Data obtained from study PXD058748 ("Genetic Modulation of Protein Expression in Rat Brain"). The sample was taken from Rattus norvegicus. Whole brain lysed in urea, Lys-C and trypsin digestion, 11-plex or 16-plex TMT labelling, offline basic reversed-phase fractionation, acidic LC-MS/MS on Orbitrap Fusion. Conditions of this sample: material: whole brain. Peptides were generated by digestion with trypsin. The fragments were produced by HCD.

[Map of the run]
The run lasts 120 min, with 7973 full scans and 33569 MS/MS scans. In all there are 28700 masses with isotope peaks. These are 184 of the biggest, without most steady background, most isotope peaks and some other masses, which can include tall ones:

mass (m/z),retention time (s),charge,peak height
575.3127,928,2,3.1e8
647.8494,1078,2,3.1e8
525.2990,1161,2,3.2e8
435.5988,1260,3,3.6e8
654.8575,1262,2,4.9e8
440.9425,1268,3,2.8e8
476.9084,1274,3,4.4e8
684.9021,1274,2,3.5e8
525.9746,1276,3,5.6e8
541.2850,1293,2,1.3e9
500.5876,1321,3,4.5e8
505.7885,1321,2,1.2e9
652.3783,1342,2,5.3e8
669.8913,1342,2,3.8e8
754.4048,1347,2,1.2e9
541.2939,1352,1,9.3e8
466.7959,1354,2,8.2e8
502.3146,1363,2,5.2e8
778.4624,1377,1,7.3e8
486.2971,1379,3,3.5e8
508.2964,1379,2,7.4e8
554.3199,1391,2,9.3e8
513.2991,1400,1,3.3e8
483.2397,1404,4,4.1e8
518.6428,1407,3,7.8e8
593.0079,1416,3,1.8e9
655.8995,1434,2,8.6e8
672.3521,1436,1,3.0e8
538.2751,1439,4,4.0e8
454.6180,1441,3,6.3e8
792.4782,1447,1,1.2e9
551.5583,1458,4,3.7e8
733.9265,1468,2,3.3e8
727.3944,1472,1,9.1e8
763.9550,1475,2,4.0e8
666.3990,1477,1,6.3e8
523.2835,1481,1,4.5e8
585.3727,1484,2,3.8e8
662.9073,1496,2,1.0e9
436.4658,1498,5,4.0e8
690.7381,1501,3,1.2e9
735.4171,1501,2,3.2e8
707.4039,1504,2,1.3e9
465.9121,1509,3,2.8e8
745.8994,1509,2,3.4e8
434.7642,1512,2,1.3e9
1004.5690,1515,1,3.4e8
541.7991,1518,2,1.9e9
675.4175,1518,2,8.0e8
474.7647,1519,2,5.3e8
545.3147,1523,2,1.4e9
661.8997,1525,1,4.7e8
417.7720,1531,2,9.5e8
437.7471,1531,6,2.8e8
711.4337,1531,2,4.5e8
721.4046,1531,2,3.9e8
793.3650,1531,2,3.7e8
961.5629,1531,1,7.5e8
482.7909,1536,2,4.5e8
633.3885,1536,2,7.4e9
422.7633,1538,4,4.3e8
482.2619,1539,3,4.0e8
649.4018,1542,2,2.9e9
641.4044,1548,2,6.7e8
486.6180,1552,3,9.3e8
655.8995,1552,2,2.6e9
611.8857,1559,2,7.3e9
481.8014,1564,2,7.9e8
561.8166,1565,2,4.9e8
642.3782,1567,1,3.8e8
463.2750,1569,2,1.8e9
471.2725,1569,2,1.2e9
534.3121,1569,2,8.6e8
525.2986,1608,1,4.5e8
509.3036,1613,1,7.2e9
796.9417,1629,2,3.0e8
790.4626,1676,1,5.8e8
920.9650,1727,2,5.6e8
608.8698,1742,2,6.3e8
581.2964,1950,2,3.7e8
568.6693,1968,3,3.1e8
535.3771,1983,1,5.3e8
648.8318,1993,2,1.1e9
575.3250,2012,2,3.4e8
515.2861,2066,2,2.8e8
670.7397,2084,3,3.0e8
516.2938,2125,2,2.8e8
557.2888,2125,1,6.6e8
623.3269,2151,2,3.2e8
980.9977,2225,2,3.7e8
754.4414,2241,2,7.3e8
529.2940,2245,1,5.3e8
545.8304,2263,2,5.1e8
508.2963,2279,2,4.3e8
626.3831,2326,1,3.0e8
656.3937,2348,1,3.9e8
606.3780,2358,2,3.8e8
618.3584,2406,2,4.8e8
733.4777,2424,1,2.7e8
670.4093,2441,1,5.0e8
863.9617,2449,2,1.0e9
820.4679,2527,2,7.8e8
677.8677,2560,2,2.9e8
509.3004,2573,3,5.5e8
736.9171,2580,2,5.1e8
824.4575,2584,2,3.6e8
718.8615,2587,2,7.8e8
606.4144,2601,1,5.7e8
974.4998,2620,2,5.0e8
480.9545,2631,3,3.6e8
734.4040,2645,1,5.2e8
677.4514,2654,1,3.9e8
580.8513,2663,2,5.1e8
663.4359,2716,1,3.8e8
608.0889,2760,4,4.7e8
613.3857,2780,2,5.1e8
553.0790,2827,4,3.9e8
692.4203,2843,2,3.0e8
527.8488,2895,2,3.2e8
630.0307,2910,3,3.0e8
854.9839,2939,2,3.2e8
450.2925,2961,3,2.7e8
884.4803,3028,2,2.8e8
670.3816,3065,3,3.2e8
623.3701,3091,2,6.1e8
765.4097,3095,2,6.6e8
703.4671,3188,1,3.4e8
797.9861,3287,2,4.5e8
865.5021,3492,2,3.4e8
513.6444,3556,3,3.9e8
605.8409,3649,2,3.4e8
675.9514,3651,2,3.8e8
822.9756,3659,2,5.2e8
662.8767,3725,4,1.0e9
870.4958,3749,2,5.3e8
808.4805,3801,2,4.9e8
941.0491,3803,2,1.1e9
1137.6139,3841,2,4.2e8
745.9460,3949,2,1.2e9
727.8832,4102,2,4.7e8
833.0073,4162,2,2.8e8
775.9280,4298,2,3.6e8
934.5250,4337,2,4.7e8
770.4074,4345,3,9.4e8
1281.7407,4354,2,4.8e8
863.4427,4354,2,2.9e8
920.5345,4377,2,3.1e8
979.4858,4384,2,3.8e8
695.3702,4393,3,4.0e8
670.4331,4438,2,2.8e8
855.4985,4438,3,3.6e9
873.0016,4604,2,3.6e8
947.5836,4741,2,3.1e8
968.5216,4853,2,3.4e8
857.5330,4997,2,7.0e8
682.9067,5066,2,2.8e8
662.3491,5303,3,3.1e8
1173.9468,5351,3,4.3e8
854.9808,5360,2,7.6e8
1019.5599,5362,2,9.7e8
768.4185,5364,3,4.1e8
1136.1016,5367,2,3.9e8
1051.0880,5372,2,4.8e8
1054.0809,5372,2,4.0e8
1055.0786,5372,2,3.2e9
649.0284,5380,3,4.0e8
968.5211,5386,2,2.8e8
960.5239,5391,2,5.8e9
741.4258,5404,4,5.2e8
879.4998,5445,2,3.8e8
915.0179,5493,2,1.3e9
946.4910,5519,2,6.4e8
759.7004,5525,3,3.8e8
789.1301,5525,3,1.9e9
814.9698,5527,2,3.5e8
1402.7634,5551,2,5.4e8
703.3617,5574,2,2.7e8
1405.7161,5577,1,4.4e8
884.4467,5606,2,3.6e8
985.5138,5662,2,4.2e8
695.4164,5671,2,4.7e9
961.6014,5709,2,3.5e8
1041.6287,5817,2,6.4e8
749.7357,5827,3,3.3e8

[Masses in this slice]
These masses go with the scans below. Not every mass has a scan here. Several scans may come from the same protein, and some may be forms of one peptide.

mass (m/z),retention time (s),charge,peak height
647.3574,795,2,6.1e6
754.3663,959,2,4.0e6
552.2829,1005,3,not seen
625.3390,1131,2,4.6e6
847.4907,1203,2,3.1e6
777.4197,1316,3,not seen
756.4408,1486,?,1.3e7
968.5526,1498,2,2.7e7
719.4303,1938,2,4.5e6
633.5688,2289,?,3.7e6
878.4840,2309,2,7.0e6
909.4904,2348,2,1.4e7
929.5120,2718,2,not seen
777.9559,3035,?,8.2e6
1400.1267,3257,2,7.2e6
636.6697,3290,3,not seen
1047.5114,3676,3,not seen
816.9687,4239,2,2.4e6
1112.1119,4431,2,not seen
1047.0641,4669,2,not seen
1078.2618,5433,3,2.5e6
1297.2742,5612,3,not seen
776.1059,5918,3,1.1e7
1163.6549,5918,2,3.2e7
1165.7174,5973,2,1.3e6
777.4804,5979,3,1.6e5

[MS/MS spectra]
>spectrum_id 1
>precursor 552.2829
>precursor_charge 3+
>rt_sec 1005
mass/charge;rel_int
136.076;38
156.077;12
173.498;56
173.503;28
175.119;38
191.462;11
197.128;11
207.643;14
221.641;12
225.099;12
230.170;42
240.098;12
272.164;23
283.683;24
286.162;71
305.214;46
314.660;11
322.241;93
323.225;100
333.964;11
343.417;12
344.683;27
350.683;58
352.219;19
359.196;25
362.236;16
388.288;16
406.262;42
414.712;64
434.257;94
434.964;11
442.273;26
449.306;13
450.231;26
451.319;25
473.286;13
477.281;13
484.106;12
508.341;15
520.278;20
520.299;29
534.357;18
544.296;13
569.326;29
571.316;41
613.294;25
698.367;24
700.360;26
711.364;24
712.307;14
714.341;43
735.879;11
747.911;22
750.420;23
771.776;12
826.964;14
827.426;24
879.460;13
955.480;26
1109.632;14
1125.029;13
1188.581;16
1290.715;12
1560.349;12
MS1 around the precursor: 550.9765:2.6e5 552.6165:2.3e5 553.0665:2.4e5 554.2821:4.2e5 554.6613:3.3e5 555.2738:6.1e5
Fragment assignments:
175.119	y1 +R
450.231	y4 +SST
613.294	y5 +Y
714.341	y6 +T
827.426	y7 +L
955.480	y8 +Q
434.257	b1 +[TMTpro]-E
571.316	b2 +H
286.162	b2(2+)
700.360	b3 +E
350.683	b3(2+)
414.712	b4(2+) +Q
1188.581	b7-NH3
406.262	a1
136.076	imm Y
305.214	intact tag
Sequence: [TMTpro]-EHEQLTYSSTR
Certainty: 0.99

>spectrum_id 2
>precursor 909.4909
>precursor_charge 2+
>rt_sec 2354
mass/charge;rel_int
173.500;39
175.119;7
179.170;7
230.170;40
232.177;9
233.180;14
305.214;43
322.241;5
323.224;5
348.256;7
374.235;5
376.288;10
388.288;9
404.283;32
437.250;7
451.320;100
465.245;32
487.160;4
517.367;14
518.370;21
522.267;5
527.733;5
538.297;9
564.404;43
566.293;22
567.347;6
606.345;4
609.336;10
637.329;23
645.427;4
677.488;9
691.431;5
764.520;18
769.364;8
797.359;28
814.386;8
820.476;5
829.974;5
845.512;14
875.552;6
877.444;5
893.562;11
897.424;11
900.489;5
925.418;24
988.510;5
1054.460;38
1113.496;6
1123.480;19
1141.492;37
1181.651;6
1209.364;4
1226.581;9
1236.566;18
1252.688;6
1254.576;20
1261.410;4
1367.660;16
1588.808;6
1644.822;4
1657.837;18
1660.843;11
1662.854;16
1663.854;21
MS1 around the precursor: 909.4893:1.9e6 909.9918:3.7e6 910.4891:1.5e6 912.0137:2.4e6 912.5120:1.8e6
Fragment assignments:
451.320	y1 +K[TMTpro]
564.404	y2 +I
677.488	y3 +I
764.520	y4 +S
893.562	y5 +E
1181.651	y7 +C[Carbamidomethyl]Q
1252.688	y8 +A
465.245	b1 +[TMTpro]-C[Carbamidomethyl]
566.293	b2 +T
637.329	b3 +A
797.359	b4 +C[Carbamidomethyl]
925.418	b5 +Q
1054.460	b6 +E
1141.492	b7 +S
1254.576	b8 +I
1367.660	b9 +I
875.552	y5-H2O
1123.480	b7-H2O
1236.566	b8-H2O
437.250	a1
538.297	a2
609.336	a3
769.364	a4
897.424	a5
1113.496	a7
1226.581	a8
900.489	p-H2O(2+)
305.214	intact tag
Sequence: [TMTpro]-C[Carbamidomethyl]TAC[Carbamidomethyl]QESIIK[TMTpro]
Certainty: 0.99

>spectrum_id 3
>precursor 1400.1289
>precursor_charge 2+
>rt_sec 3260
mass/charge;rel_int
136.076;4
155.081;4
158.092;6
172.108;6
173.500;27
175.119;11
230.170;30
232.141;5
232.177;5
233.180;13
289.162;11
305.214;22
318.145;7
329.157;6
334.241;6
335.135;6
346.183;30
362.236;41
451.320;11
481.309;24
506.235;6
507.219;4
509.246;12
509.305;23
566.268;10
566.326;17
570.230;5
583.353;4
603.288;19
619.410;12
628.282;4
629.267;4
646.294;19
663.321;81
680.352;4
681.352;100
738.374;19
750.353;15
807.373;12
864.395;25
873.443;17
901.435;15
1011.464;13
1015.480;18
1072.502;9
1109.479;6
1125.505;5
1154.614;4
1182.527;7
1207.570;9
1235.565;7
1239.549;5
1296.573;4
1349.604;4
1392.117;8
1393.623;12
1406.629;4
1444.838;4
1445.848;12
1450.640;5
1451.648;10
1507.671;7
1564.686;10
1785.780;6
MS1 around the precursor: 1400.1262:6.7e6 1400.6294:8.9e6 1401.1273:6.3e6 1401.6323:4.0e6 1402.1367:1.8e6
Fragment assignments:
175.119	y1 +R
232.141	y2 +G
289.162	y3 +G
346.183	y4 +G
509.246	y5 +Y
566.268	y6 +G
663.321	y7 +P
750.353	y8 +S
807.373	y9 +G
864.395	y10 +G
1011.464	y11 +F
1125.505	y12 +N
1182.527	y13 +G
1239.549	y14 +G
1296.573	y15 +G
1393.623	y16 +P
1450.640	y17 +G
1507.671	y18 +G
1564.686	y19 +G
362.236	b1 +[TMTpro]-G
509.305	b2 +F
566.326	b3 +G
681.352	b4 +D
738.374	b5 +G
901.435	b6 +Y
1015.480	b7 +N
1072.502	b8 +G
1235.565	b9 +Y
1349.604	b11 +GG
1406.629	b12 +G
158.092	y1-NH3
329.157	y4-NH3
646.294	y7-NH3
334.241	a1
481.309	a2
873.443	a6
1207.570	a9
155.081	internal GP
318.145	internal PGY
335.135	internal GYN
136.076	imm Y
305.214	intact tag
Sequence: [TMTpro]-GFGDGYNGYGGGPGGGNFGGSPGYGGGR
Certainty: 0.99

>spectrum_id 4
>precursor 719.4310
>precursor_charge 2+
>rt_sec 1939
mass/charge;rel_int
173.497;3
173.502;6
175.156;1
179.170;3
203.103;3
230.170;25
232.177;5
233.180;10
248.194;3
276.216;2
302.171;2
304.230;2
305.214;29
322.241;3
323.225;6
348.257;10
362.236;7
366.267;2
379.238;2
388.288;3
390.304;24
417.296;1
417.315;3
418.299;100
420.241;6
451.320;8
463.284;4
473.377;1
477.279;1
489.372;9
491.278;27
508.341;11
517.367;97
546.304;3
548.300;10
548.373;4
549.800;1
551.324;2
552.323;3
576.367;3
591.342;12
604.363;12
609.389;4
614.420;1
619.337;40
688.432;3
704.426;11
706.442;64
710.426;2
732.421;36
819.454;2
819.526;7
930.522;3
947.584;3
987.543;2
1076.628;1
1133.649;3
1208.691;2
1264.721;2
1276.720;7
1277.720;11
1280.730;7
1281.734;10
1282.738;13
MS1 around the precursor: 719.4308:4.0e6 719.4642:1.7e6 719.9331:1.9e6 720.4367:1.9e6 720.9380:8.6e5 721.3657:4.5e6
Fragment assignments:
451.320	y1 +K[TMTpro]
508.341	y2 +G
609.389	y3 +T
706.442	y4 +P
819.526	y5 +L
947.584	y7 +GA
1076.628	y8 +E
362.236	b1 +[TMTpro]-G
491.278	b2 +E
548.300	b3 +G
619.337	b4 +A
732.421	b5 +L
930.522	b7 +PT
987.543	b8 +G
688.432	y4-H2O
463.284	a2
591.342	a4
704.426	a5
710.426	p-H2O(2+)
305.214	intact tag
Sequence: [TMTpro]-GEGALPTGK[TMTpro]
Certainty: 0.99

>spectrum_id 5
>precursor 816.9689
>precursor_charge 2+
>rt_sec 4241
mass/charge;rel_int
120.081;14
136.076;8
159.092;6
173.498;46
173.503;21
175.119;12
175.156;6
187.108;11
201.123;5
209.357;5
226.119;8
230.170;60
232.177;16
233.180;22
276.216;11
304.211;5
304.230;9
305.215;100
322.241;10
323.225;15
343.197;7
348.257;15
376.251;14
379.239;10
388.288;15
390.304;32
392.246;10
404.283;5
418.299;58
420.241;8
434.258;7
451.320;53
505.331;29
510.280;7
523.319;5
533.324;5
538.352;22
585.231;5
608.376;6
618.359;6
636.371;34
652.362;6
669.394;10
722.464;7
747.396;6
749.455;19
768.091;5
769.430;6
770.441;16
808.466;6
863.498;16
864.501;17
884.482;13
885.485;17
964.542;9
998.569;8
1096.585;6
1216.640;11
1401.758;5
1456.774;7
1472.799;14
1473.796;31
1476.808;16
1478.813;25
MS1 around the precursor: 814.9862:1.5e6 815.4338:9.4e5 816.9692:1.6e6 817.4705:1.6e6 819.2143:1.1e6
Fragment assignments:
451.320	y1 +K[TMTpro]
538.352	y2 +S
669.394	y3 +M
770.441	y4 +T
884.482	y5 +N
418.299	b1 +[TMTpro]-L
505.331	b2 +S
636.371	b3 +M
749.455	b4 +I
863.498	b5 +N
964.542	b6 +T
652.362	y3-NH3
618.359	b3-H2O
390.304	a1
608.376	a3
305.215	intact tag
864.501	b5 isotope
Sequence: [TMTpro]-LSMINTMSK[TMTpro]
Certainty: 0.99

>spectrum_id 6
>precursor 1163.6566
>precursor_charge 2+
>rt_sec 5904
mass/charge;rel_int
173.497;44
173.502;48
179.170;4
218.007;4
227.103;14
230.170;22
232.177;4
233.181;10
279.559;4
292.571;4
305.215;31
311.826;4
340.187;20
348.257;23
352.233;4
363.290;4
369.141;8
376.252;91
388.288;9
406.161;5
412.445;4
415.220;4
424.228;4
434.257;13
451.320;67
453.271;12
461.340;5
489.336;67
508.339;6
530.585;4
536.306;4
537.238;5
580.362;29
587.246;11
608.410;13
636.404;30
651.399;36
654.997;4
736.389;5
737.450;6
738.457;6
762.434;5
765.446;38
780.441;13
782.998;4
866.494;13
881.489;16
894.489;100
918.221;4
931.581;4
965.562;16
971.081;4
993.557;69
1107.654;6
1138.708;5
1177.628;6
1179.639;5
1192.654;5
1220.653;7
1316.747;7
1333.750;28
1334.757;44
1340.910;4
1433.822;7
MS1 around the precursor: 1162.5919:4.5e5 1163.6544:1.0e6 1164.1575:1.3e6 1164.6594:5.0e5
Fragment assignments:
451.320	y1 +K[TMTpro]
580.362	y2 +E
651.399	y3 +A
780.441	y4 +E
881.489	y5 +T
1107.654	y7 +LL
1333.750	y9 +PE
376.252	b1 +[TMTpro]-A
489.336	b2 +L
636.404	b3 +F
765.446	b4 +E
894.489	b5 +E
993.557	b6 +V
762.434	y4-H2O
348.257	a1
461.340	a2
608.410	a3
737.450	a4
866.494	a5
965.562	a6
227.103	internal PE
340.187	internal PEL
406.161	internal FEE
415.220	internal LTEA
453.271	internal PELL
305.215	intact tag
1334.757	y9 isotope
Sequence: [TMTpro]-ALFEEVPELLTEAEK[TMTpro]
Certainty: 0.99

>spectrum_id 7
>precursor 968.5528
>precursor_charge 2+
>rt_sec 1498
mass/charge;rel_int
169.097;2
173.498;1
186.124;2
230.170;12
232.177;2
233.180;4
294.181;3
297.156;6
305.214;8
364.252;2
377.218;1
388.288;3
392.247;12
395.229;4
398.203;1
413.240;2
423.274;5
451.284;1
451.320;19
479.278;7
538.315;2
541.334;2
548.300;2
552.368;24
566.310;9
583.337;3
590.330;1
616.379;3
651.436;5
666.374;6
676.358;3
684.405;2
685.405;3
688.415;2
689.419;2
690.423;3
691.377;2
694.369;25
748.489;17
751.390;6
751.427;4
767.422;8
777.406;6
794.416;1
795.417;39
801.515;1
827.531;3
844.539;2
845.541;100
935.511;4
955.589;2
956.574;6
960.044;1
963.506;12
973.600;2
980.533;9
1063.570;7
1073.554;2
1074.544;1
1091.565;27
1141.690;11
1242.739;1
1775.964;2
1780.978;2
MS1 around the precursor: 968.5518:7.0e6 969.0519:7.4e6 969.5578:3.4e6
Fragment assignments:
451.320	y1 +K[TMTpro]
552.368	y2 +T
651.436	y3 +V
748.489	y4 +P
845.541	y5 +P
973.600	y6 +Q
1141.690	y8 +PA
1242.739	y9 +T
392.247	b1 +[TMTpro]-S
479.278	b2 +S
566.310	b3 +S
694.369	b4 +Q
795.417	b5 +T
963.506	b7 +PA
1091.565	b8 +Q
827.531	y5-H2O
955.589	y6-H2O
956.574	y6-NH3
548.300	b3-H2O
676.358	b4-H2O
777.406	b5-H2O
1073.554	b8-H2O
1074.544	b8-NH3
364.252	a1
451.284	a2
538.315	a3
666.374	a4
767.422	a5
935.511	a7
1063.570	a8
960.044	p-NH3(2+)
169.097	internal PA
294.181	internal PPV
297.156	internal PAQ
395.229	internal PPVT
398.203	internal QTPA
590.330	internal PAQPPV
305.214	intact tag
Sequence: [TMTpro]-SSSQTPAQPPVTK[TMTpro]
Certainty: 0.99

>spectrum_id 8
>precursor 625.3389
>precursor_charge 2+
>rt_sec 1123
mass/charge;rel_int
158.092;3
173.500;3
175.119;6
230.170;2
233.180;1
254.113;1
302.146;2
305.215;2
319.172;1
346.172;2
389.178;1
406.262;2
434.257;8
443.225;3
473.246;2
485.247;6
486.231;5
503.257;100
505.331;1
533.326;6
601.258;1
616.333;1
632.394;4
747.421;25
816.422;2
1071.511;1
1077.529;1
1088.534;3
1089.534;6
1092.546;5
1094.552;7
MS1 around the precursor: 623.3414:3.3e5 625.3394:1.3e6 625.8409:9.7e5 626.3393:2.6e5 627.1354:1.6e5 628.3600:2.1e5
Fragment assignments:
175.119	y1 +R
319.172	y3 +SG
503.257	y5 +PS
816.422	y8 +VVD
434.257	b1 +[TMTpro]-E
533.326	b2 +V
632.394	b3 +V
747.421	b4 +D
158.092	y1-NH3
302.146	y3-NH3
389.178	y4-NH3
485.247	y5-H2O
486.231	y5-NH3
601.258	y6-NH3
406.262	a1
505.331	a2
616.333	p-H2O(2+)
305.215	intact tag
Sequence: [TMTpro]-EVVDPSSGR
Certainty: 0.99

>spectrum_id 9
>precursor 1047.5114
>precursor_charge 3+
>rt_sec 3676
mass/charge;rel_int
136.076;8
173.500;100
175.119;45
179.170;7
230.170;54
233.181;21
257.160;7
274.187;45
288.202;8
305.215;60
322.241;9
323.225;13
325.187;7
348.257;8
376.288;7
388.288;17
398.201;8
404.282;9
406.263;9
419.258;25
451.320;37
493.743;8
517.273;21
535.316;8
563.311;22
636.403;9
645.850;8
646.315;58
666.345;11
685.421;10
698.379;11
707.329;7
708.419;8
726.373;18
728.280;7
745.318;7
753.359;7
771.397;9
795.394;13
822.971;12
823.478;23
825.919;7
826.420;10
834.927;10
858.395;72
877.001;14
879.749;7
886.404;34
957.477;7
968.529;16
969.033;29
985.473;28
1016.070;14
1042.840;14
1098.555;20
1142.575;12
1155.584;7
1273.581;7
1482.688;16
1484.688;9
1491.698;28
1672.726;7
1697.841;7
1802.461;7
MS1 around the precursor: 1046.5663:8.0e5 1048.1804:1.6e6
Fragment assignments:
175.119	y1 +R
274.187	y2 +V
517.273	y4 +NE
646.315	y5 +E
858.395	y7 +PD
645.850	y8(2+) +K[TMTpro]
834.927	y11(2+) +QSY
419.258	b1 +[TMTpro]-N
563.311	b3 +GS
726.373	b4 +Y
886.404	b5 +C[Carbamidomethyl]
985.473	b6 +V
1098.555	b7 +L
257.160	y2-NH3
825.919	y11-H2O(2+)
826.420	y11-NH3(2+)
535.316	a3
698.379	a4
957.477	a6
136.076	imm Y
305.215	intact tag
Sequence: [TMTpro]-NGSYC[Carbamidomethyl]VLQMDQSYK[TMTpro]PDENEVR
Certainty: 0.99

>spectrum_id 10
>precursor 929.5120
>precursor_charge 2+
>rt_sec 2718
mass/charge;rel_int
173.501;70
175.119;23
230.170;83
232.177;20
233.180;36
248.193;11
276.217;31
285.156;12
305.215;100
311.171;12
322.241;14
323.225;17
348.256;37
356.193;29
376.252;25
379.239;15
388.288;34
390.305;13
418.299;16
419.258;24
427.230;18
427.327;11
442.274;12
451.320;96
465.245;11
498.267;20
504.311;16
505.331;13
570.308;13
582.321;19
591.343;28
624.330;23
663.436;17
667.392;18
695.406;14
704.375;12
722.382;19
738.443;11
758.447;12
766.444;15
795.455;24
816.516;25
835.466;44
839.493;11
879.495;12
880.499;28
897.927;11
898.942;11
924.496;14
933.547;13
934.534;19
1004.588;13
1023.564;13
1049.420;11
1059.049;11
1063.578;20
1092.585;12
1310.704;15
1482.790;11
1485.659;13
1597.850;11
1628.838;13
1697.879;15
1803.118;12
Fragment assignments:
451.320	y1 +K[TMTpro]
667.392	y3 +SE
795.455	y4 +Q
924.496	y5 +E
1023.564	y6 +V
1482.790	y10
376.252	b1 +[TMTpro]-A
504.311	b2 +Q
591.343	b3 +S
722.382	b4 +M
835.466	b5 +L
934.534	b6 +V
1063.578	b7 +E
704.375	b4-H2O
348.256	a1
305.215	intact tag
Sequence: [TMTpro]-AQSMLVEQSEK[TMTpro]
Certainty: 0.99

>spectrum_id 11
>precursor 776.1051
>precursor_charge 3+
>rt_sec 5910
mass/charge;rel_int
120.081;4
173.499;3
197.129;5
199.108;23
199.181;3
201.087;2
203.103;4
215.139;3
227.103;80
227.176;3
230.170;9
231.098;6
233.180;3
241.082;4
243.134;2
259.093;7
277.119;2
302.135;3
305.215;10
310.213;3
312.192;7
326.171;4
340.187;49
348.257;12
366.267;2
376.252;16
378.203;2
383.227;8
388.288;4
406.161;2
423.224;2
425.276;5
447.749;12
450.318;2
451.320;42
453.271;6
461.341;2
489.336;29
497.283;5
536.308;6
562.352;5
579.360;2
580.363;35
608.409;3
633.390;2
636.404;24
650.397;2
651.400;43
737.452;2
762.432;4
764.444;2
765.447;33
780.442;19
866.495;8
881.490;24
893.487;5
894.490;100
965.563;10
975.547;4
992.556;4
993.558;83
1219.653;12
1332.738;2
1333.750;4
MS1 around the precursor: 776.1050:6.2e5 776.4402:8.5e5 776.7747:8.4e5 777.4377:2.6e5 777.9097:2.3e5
The same neutral mass as scan 6, at another charge and at about the same time. Recurring here: scan 6's b5, b6, y1, y2, y3, y4, y5 and y9.
Fragment assignments:
451.320	y1 +K[TMTpro]
580.363	y2 +E
651.400	y3 +A
780.442	y4 +E
881.490	y5 +T
1333.750	y9
376.252	b1 +[TMTpro]-A
489.336	b2 +L
636.404	b3 +F
765.447	b4 +E
894.490	b5 +E
993.558	b6 +V
1219.653	b8 +PE
1332.738	b9 +L
562.352	y2-H2O
633.390	y3-H2O
762.432	y4-H2O
975.547	b6-H2O
348.257	a1
461.341	a2
608.409	a3
737.452	a4
866.495	a5
965.563	a6
197.129	internal VP
199.108	internal PE-CO
199.181	internal LL-CO
201.087	internal EA
203.103	internal TE-CO
215.139	internal LT
227.103	internal PE
227.176	internal LL
231.098	internal TE
241.082	internal EE-H2O
243.134	internal EL
259.093	internal EE
277.119	internal FE
302.135	internal TEA
326.171	internal EVP
340.187	internal PEL
406.161	internal FEE
453.271	internal PELL
120.081	imm F
305.215	intact tag
Sequence: [TMTpro]-ALFEEVPELLTEAEK[TMTpro]
Certainty: 0.99

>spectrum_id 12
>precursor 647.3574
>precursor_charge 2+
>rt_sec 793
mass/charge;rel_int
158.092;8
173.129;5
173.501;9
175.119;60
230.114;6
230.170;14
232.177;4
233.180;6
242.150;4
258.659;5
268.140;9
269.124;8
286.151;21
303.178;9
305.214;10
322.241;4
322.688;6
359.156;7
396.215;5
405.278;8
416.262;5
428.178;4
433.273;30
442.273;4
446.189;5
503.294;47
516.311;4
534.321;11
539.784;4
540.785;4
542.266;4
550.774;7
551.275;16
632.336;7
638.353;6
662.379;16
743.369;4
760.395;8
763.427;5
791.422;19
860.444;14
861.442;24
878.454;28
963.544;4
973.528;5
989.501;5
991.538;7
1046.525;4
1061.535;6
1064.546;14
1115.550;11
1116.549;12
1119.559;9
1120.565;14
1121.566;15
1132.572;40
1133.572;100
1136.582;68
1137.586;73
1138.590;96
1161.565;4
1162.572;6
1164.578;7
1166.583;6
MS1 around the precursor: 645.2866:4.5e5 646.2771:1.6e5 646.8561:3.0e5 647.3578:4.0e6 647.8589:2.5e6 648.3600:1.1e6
Fragment assignments:
175.119	y1 +R
303.178	y2 +Q
416.262	y3 +I
503.294	y4 +S
632.336	y5 +E
760.395	y6 +Q
861.442	y7 +T
433.273	b1 +[TMTpro]-Q
534.321	b2 +T
662.379	b3 +Q
791.422	b4 +E
878.454	b5 +S
991.538	b6 +I
158.092	y1-NH3
286.151	y2-NH3
743.369	y6-NH3
516.311	b2-H2O
860.444	b5-H2O
973.528	b6-H2O
405.278	a1
763.427	a4
963.544	a6
638.353	p-H2O(2+)
359.156	internal TQE
446.189	internal TQES
305.214	intact tag
Sequence: [TMTpro]-QTQESIQR
Certainty: 0.99

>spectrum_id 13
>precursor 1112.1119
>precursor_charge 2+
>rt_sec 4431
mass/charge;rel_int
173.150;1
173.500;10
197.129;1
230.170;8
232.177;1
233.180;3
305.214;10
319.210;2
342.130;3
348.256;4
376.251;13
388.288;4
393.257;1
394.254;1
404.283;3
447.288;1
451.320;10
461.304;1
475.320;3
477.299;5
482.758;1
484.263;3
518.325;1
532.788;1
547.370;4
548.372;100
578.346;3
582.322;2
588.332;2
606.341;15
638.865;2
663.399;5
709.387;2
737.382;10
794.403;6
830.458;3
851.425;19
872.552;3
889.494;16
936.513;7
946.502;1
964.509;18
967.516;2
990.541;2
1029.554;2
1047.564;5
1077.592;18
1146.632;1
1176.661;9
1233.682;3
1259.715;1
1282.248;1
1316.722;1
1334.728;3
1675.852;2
Fragment assignments:
451.320	y1 +K[TMTpro]
548.372	y2 +P
663.399	y3 +D
889.494	y5 +PE
990.541	y6 +T
1047.564	y7 +G
1146.632	y8 +V
1259.715	y9 +L
376.251	b1 +[TMTpro]-A
477.299	b2 +T
606.341	b3 +E
737.382	b4 +M
794.403	b5 +G
851.425	b6 +G
964.509	b7 +I
1077.592	b8 +L
1176.661	b9 +V
1233.682	b10 +G
1334.728	b11 +T
1675.852	b14 +PED
1029.554	y7-H2O
588.332	b3-H2O
946.502	b7-H2O
1316.722	b11-H2O
348.256	a1
578.346	a3
709.387	a4
936.513	a7
342.130	internal PED
305.214	intact tag
Sequence: [TMTpro]-ATEMGGILVGTPEDPK[TMTpro]
Certainty: 0.99

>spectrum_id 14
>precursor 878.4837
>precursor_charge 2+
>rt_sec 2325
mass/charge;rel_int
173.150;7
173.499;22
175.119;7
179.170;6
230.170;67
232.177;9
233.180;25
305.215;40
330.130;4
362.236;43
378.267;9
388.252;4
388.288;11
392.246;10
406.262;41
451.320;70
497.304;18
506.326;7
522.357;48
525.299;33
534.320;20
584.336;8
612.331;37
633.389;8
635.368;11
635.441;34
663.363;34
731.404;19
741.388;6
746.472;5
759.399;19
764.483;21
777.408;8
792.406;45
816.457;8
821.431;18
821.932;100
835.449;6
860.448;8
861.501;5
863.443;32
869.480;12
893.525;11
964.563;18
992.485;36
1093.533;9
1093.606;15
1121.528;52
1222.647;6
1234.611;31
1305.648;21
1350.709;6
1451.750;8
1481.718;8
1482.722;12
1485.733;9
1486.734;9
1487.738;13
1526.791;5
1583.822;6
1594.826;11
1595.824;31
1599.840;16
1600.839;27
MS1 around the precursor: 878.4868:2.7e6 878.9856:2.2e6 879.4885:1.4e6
Fragment assignments:
451.320	y1 +K[TMTpro]
522.357	y2 +A
635.441	y3 +L
764.483	y4 +E
893.525	y5 +E
964.563	y6 +A
1093.606	y7 +E
1222.647	y8 +E
1350.709	y9 +Q
406.262	b1 +[TMTpro]-T
534.320	b2 +Q
663.363	b3 +E
792.406	b4 +E
863.443	b5 +A
992.485	b6 +E
1121.528	b7 +E
1234.611	b8 +L
1305.648	b9 +A
746.472	y4-H2O
378.267	a1
506.326	a2
635.368	a3
835.449	a5
1093.533	a7
869.480	p-H2O(2+)
330.130	internal EEA
305.215	intact tag
Sequence: [TMTpro]-TQEEAEELAK[TMTpro]
Certainty: 0.99

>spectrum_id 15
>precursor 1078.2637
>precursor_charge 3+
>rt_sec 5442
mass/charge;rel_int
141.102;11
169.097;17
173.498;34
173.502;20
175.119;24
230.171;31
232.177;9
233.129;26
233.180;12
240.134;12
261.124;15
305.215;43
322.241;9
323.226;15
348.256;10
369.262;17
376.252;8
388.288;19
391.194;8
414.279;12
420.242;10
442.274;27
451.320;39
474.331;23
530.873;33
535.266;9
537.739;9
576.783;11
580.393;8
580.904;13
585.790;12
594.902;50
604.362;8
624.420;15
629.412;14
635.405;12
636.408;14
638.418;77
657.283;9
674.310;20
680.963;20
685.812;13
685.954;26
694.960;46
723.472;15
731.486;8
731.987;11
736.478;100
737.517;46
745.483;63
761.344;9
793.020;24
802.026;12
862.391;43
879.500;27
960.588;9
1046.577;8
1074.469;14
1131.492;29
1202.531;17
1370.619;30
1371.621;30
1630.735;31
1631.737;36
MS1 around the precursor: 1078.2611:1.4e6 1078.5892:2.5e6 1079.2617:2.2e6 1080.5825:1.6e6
Fragment assignments:
175.119	y1 +R
391.194	y3 +SE
674.310	y6 +PGE
761.344	y7 +S
862.391	y8 +T
1074.469	y10 +PD
537.739	y10(2+)
1131.492	y11 +G
1202.531	y12 +A
1370.619	y14 +PA
685.812	y14(2+)
1630.735	y16 +PY
737.517	b1 +[TMTpro]-K[TMTpro]
369.262	b1(2+)
474.331	b3(2+) +PL
530.873	b4(2+) +L
594.902	b5(2+) +Q
638.418	b6(2+) +S
694.960	b7(2+) +L
745.483	b8(2+) +T
802.026	b9(2+) +L
657.283	y6-NH3
629.412	b6-H2O(2+)
685.954	b7-H2O(2+)
736.478	b8-H2O(2+)
793.020	b9-H2O(2+)
141.102	internal PA-CO
169.097	internal PA
233.129	internal PY-CO
240.134	internal PAA
261.124	internal PY
305.215	intact tag
1371.621	y14 isotope
1631.737	y16 isotope
Sequence: [TMTpro]-K[TMTpro]PLLQSLTLPYPAAGPDTSPGESER
Certainty: 0.99

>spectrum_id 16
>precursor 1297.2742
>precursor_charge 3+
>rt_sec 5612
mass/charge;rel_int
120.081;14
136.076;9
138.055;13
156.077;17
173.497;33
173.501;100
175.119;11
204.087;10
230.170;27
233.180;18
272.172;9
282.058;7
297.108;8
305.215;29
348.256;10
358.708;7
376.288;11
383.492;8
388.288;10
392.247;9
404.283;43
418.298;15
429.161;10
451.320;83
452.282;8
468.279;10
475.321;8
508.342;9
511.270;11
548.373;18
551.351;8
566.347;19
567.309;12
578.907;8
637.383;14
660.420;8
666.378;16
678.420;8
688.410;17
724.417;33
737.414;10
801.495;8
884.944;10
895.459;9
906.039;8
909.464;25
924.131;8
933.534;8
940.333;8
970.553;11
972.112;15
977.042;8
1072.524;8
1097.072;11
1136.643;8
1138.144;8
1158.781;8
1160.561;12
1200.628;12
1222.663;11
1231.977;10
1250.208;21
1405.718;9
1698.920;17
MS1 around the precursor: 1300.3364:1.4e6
Fragment assignments:
451.320	y1 +K[TMTpro]
566.347	y2 +D
637.383	y3 +A
724.417	y4 +S
970.553	y6 +FV
404.283	b1 +[TMTpro]-V
551.351	b2 +F
666.378	b3 +D
737.414	b4 +A
909.464	b6 +GD
1072.524	b7 +Y
376.288	a1
429.161	internal PSED
120.081	imm F
136.076	imm Y
305.215	intact tag
Sequence: [TMTpro]-VFDAGDYSLLC[Carbamidomethyl]SGPSEDGQTWTGGDFVSADK[TMTpro]
Certainty: 0.90

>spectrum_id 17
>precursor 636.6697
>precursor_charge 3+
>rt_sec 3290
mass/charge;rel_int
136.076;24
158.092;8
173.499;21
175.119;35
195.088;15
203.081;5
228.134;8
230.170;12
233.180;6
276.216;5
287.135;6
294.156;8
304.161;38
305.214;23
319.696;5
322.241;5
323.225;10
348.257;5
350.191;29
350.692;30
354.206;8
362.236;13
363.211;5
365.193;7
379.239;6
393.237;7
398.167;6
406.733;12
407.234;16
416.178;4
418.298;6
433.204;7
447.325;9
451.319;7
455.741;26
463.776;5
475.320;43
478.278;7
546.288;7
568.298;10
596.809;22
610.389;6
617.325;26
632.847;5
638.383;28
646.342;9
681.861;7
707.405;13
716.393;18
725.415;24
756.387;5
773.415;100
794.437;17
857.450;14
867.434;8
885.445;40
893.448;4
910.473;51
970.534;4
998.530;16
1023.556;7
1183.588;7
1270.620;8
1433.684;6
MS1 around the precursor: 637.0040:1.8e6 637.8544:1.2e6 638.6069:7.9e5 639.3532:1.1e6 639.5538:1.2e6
Fragment assignments:
175.119	y1 +R
304.161	y2 +E
433.204	y3 +E
546.288	y4 +I
617.325	y5 +A
716.393	y6 +V
773.415	y7 +G
910.473	y8 +H
455.741	y8(2+)
1023.556	y9 +I
1183.588	y10 +C[Carbamidomethyl]
1270.620	y11 +S
1433.684	y12 +Y
362.236	b1 +[TMTpro]-G
475.320	b2 +I
638.383	b3 +Y
725.415	b4 +S
885.445	b5 +C[Carbamidomethyl]
998.530	b6 +I
568.298	b7(2+) +H
596.809	b8(2+) +G
646.342	b9(2+) +V
681.861	b10(2+) +A
158.092	y1-NH3
287.135	y2-NH3
416.178	y3-NH3
350.191	y6-NH3(2+)
756.387	y7-NH3
893.448	y8-NH3
707.405	b4-H2O
447.325	a2
610.389	a3
857.450	a5
970.534	a6
195.088	internal HG
228.134	internal GVA
294.156	internal HGV
365.193	internal HGVA
136.076	imm Y
305.214	intact tag
Sequence: [TMTpro]-GIYSC[Carbamidomethyl]IHGVAIEER
Certainty: 0.99

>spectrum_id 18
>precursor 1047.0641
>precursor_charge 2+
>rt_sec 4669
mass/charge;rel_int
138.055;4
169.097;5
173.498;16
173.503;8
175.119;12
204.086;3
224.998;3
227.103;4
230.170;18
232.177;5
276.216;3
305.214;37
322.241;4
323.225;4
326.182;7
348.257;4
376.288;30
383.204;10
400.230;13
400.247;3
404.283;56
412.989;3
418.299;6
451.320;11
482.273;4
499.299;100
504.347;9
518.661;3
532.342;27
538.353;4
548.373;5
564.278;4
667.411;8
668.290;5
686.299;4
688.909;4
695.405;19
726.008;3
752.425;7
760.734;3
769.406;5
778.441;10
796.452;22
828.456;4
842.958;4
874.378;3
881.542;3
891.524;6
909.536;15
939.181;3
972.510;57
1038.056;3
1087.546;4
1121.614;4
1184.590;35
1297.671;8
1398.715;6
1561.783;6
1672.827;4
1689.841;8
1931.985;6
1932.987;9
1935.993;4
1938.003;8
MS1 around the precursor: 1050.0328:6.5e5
Fragment assignments:
175.119	y1 +R
400.230	y4 +GPA
499.299	y5 +V
828.456	y8 +TLD
972.510	y10 +GS
1087.546	y11 +D
1184.590	y12 +P
1297.671	y13 +L
1398.715	y14 +T
1561.783	y15 +Y
1689.841	y16 +Q
404.283	b1 +[TMTpro]-V
532.342	b2 +Q
695.405	b3 +Y
796.452	b4 +T
909.536	b5 +L
1121.614	b7 +PD
326.182	y3-NH3
383.204	y4-NH3
482.273	y5-NH3
1672.827	y16-NH3
778.441	b4-H2O
891.524	b5-H2O
376.288	a1
504.347	a2
667.411	a3
881.542	a5
1038.056	p-H2O(2+)
169.097	internal PA
305.214	intact tag
Sequence: [TMTpro]-VQYTLPDGSTLDVGPAR
Certainty: 0.99

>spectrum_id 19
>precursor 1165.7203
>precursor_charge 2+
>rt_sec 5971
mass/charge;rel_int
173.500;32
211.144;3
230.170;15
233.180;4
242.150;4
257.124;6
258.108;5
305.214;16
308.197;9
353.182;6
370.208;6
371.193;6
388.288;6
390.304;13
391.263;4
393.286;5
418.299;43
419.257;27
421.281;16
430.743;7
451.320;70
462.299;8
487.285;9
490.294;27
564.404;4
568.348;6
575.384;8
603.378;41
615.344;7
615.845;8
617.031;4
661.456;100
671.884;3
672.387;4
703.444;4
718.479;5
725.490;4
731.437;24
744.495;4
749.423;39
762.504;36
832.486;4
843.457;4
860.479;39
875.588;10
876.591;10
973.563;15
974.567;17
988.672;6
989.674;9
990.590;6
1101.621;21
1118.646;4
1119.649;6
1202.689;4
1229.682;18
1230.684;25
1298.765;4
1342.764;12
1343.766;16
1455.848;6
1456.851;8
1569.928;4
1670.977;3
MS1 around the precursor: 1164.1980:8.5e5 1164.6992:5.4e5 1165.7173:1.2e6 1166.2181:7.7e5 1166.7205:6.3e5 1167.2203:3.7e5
Fragment assignments:
451.320	y1 +K[TMTpro]
564.404	y2 +I
661.456	y3 +P
762.504	y4 +T
875.588	y5 +I
988.672	y6 +I
419.257	b1 +[TMTpro]-N
490.294	b2 +A
603.378	b3 +L
731.437	b4 +Q
860.479	b5 +E
973.563	b6 +L
1101.621	b7 +Q
1229.682	b8 +Q
1342.764	b9 +I
1455.848	b10 +I
744.495	y4-H2O
843.457	b5-NH3
391.263	a1
462.299	a2
575.384	a3
703.444	a4
832.486	a5
211.144	internal PI
242.150	internal LQ
257.124	internal QQ
258.108	internal QE
353.182	internal LQE-H2O
370.208	internal LQQ
371.193	internal LQE
305.214	intact tag
876.591	y5 isotope
974.567	b6 isotope
1230.684	b8 isotope
1343.766	b9 isotope
1456.851	b10 isotope
Sequence: [TMTpro]-NALQELQQIIITPIK[TMTpro]
Certainty: 0.99

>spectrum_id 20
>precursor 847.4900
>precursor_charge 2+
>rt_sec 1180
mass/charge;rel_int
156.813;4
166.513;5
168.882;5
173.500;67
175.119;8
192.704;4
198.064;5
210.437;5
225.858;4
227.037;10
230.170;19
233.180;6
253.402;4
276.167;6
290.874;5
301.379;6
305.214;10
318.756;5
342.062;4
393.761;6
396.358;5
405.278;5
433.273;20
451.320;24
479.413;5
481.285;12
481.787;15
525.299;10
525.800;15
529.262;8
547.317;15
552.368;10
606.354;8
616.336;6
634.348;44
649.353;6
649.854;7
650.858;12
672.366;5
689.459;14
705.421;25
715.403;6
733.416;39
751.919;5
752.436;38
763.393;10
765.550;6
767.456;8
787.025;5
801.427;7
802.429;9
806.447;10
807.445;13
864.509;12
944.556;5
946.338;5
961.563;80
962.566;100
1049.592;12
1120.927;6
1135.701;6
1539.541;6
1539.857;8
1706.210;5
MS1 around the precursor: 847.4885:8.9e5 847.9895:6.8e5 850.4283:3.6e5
Fragment assignments:
451.320	y1 +K[TMTpro]
552.368	y2 +T
767.456	y4 +SQ
864.509	y5 +P
961.563	y6 +P
481.285	y6(2+)
433.273	b1 +[TMTpro]-Q
547.317	b2 +N
634.348	b3 +S
733.416	b4 +V
616.336	b3-H2O
715.403	b4-H2O
405.278	a1
606.354	a3
705.421	a4
305.214	intact tag
481.787	y6(2+) isotope
Sequence: [TMTpro]-QNSVPPSQTK[TMTpro]
Certainty: 0.99

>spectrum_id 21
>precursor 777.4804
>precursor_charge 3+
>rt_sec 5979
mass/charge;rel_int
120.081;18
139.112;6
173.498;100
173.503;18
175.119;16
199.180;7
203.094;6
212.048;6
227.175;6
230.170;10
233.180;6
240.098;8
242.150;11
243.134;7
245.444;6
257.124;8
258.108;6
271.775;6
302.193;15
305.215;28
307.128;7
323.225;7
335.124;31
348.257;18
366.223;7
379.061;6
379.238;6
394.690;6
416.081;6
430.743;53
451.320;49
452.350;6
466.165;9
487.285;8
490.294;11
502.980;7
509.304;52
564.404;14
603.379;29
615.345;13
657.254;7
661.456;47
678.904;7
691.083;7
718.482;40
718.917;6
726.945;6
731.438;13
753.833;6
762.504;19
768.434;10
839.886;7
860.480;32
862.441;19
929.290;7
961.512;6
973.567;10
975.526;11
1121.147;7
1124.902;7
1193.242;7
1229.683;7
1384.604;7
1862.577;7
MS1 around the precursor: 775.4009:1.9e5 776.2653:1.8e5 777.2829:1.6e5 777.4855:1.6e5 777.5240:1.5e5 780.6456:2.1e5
The same neutral mass as scan 19, in a different charge state and at about the same time. Shared peaks include scan 19's b4, b5, b6, b8, y1, y2, y3 and y4.
Fragment assignments:
451.320	y1 +K[TMTpro]
564.404	y2 +I
661.456	y3 +P
762.504	y4 +T
490.294	b2 +[TMTpro]-NA
603.379	b3 +L
731.438	b4 +Q
860.480	b5 +E
973.567	b6 +L
1229.683	b8 +QQ
305.215	intact tag
Sequence: [TMTpro]-NALQELQQIIITPIK[TMTpro]
Certainty: 0.99

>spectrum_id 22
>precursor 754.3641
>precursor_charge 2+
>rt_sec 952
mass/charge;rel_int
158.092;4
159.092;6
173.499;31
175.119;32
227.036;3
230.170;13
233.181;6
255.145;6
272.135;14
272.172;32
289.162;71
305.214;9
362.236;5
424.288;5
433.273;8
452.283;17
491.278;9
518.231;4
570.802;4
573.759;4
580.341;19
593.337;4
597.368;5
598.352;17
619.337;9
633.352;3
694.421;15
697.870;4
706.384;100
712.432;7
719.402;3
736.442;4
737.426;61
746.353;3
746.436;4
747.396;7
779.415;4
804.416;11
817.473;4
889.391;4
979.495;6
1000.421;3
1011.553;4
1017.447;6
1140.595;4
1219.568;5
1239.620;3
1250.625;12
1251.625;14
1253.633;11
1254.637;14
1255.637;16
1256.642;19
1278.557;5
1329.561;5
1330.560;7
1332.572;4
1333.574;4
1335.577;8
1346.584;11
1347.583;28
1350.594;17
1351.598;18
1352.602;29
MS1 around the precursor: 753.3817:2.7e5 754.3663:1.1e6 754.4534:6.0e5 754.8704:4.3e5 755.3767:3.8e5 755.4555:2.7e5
Fragment assignments:
175.119	y1 +R
289.162	y2 +N
518.231	y4 +ND
889.391	y7 +QGW
1017.447	y8 +Q
362.236	b1 +[TMTpro]-G
491.278	b2 +E
619.337	b3 +Q
747.396	b4 +Q
804.416	b5 +G
1219.568	b8 +WND
158.092	y1-NH3
272.135	y2-NH3
1000.421	y8-NH3
719.402	a4
159.092	imm W
305.214	intact tag
Sequence: [TMTpro]-GEQQGWNDNR
Certainty: 0.99

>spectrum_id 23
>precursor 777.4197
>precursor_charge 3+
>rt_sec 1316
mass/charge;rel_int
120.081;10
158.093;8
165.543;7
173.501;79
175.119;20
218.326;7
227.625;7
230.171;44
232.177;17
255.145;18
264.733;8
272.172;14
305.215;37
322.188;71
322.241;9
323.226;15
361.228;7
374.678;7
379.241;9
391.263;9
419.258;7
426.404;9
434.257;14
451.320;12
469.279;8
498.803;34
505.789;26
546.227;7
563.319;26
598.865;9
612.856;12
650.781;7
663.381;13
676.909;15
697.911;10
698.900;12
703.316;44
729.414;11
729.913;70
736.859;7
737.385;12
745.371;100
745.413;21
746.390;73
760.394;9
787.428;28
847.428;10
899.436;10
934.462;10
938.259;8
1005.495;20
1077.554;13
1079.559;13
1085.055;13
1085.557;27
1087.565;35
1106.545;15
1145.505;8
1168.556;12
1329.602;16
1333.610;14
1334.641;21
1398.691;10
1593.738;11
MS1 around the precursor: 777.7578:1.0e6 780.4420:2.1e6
Fragment assignments:
175.119	y1 +R
272.172	y2 +P
760.394	y8
847.428	y9 +S
934.462	y10 +S
1005.495	y11 +A
1106.545	y12 +T
1593.738	y17
498.803	b4(2+)
563.319	b5(2+) +E
612.856	b6(2+) +V
663.381	b7(2+) +T
698.900	b8(2+) +A
158.093	y1-NH3
255.145	y2-NH3
305.215	intact tag
Sequence: [TMTpro]-K[TMTpro]GSDEVTASSAATGTSPR
Certainty: 0.99

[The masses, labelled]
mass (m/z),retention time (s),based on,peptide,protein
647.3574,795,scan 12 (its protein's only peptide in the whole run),[TMTpro]-QTQESIQR,P33monox (rests on one peptide)
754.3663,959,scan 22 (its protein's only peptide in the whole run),[TMTpro]-GEQQGWNDNR,Habp4 (rests on one peptide)
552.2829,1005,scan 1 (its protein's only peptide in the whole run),[TMTpro]-EHEQLTYSSTR,Epha6 (rests on one peptide)
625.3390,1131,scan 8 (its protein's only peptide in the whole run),[TMTpro]-EVVDPSSGR,Washc1 (rests on one peptide)
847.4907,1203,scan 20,[TMTpro]-QNSVPPSQTK[TMTpro],Mtdh
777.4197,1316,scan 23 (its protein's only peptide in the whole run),[TMTpro]-K[TMTpro]GSDEVTASSAATGTSPR,Cast (rests on one peptide)
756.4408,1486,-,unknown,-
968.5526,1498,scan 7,[TMTpro]-SSSQTPAQPPVTK[TMTpro],Prrc2c
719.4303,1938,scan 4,[TMTpro]-GEGALPTGK[TMTpro],Mtdh
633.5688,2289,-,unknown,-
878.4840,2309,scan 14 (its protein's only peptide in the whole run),[TMTpro]-TQEEAEELAK[TMTpro],Gfod1 (rests on one peptide)
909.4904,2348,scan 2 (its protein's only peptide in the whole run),[TMTpro]-C[Carbamidomethyl]TAC[Carbamidomethyl]QESIIK[TMTpro],Traf3 (rests on one peptide)
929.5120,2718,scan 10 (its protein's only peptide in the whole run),[TMTpro]-AQSMLVEQSEK[TMTpro],Dstyk (rests on one peptide)
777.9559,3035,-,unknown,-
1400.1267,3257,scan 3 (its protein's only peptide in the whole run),[TMTpro]-GFGDGYNGYGGGPGGGNFGGSPGYGGGR,Hnrnpa2b1 (rests on one peptide)
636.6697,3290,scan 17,[TMTpro]-GIYSC[Carbamidomethyl]IHGVAIEER,Grin2b
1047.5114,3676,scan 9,[TMTpro]-NGSYC[Carbamidomethyl]VLQMDQSYK[TMTpro]PDENEVR,Atic
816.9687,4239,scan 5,[TMTpro]-LSMINTMSK[TMTpro],Sh3gl2
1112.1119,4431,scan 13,[TMTpro]-ATEMGGILVGTPEDPK[TMTpro],Ephx2
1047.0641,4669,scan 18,[TMTpro]-VQYTLPDGSTLDVGPAR,Actr1b
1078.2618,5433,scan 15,[TMTpro]-K[TMTpro]PLLQSLTLPYPAAGPDTSPGESER,Cracdl
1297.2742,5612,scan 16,[TMTpro]-VFDAGDYSLLC[Carbamidomethyl]SGPSEDGQTWTGGDFVSADK[TMTpro],Wdr7
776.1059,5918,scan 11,[TMTpro]-ALFEEVPELLTEAEK[TMTpro],Atic
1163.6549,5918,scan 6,[TMTpro]-ALFEEVPELLTEAEK[TMTpro],Atic
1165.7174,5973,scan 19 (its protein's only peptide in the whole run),[TMTpro]-NALQELQQIIITPIK[TMTpro],Samd4b (rests on one peptide)
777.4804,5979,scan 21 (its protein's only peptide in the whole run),[TMTpro]-NALQELQQIIITPIK[TMTpro],Samd4b (rests on one peptide)

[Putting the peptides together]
- Scans 4 and 20: 2 peptides of Protein LYRIC (Mtdh, Q9Z1W6). These scans cover residues 432-440 and 551-560 of its 581 residues.
- Scans 6, 9 and 11: 2 peptides of Bifunctional purine biosynthesis protein ATIC (Atic, O35567). These scans cover residues 359-379 and 510-524 of its 592 residues.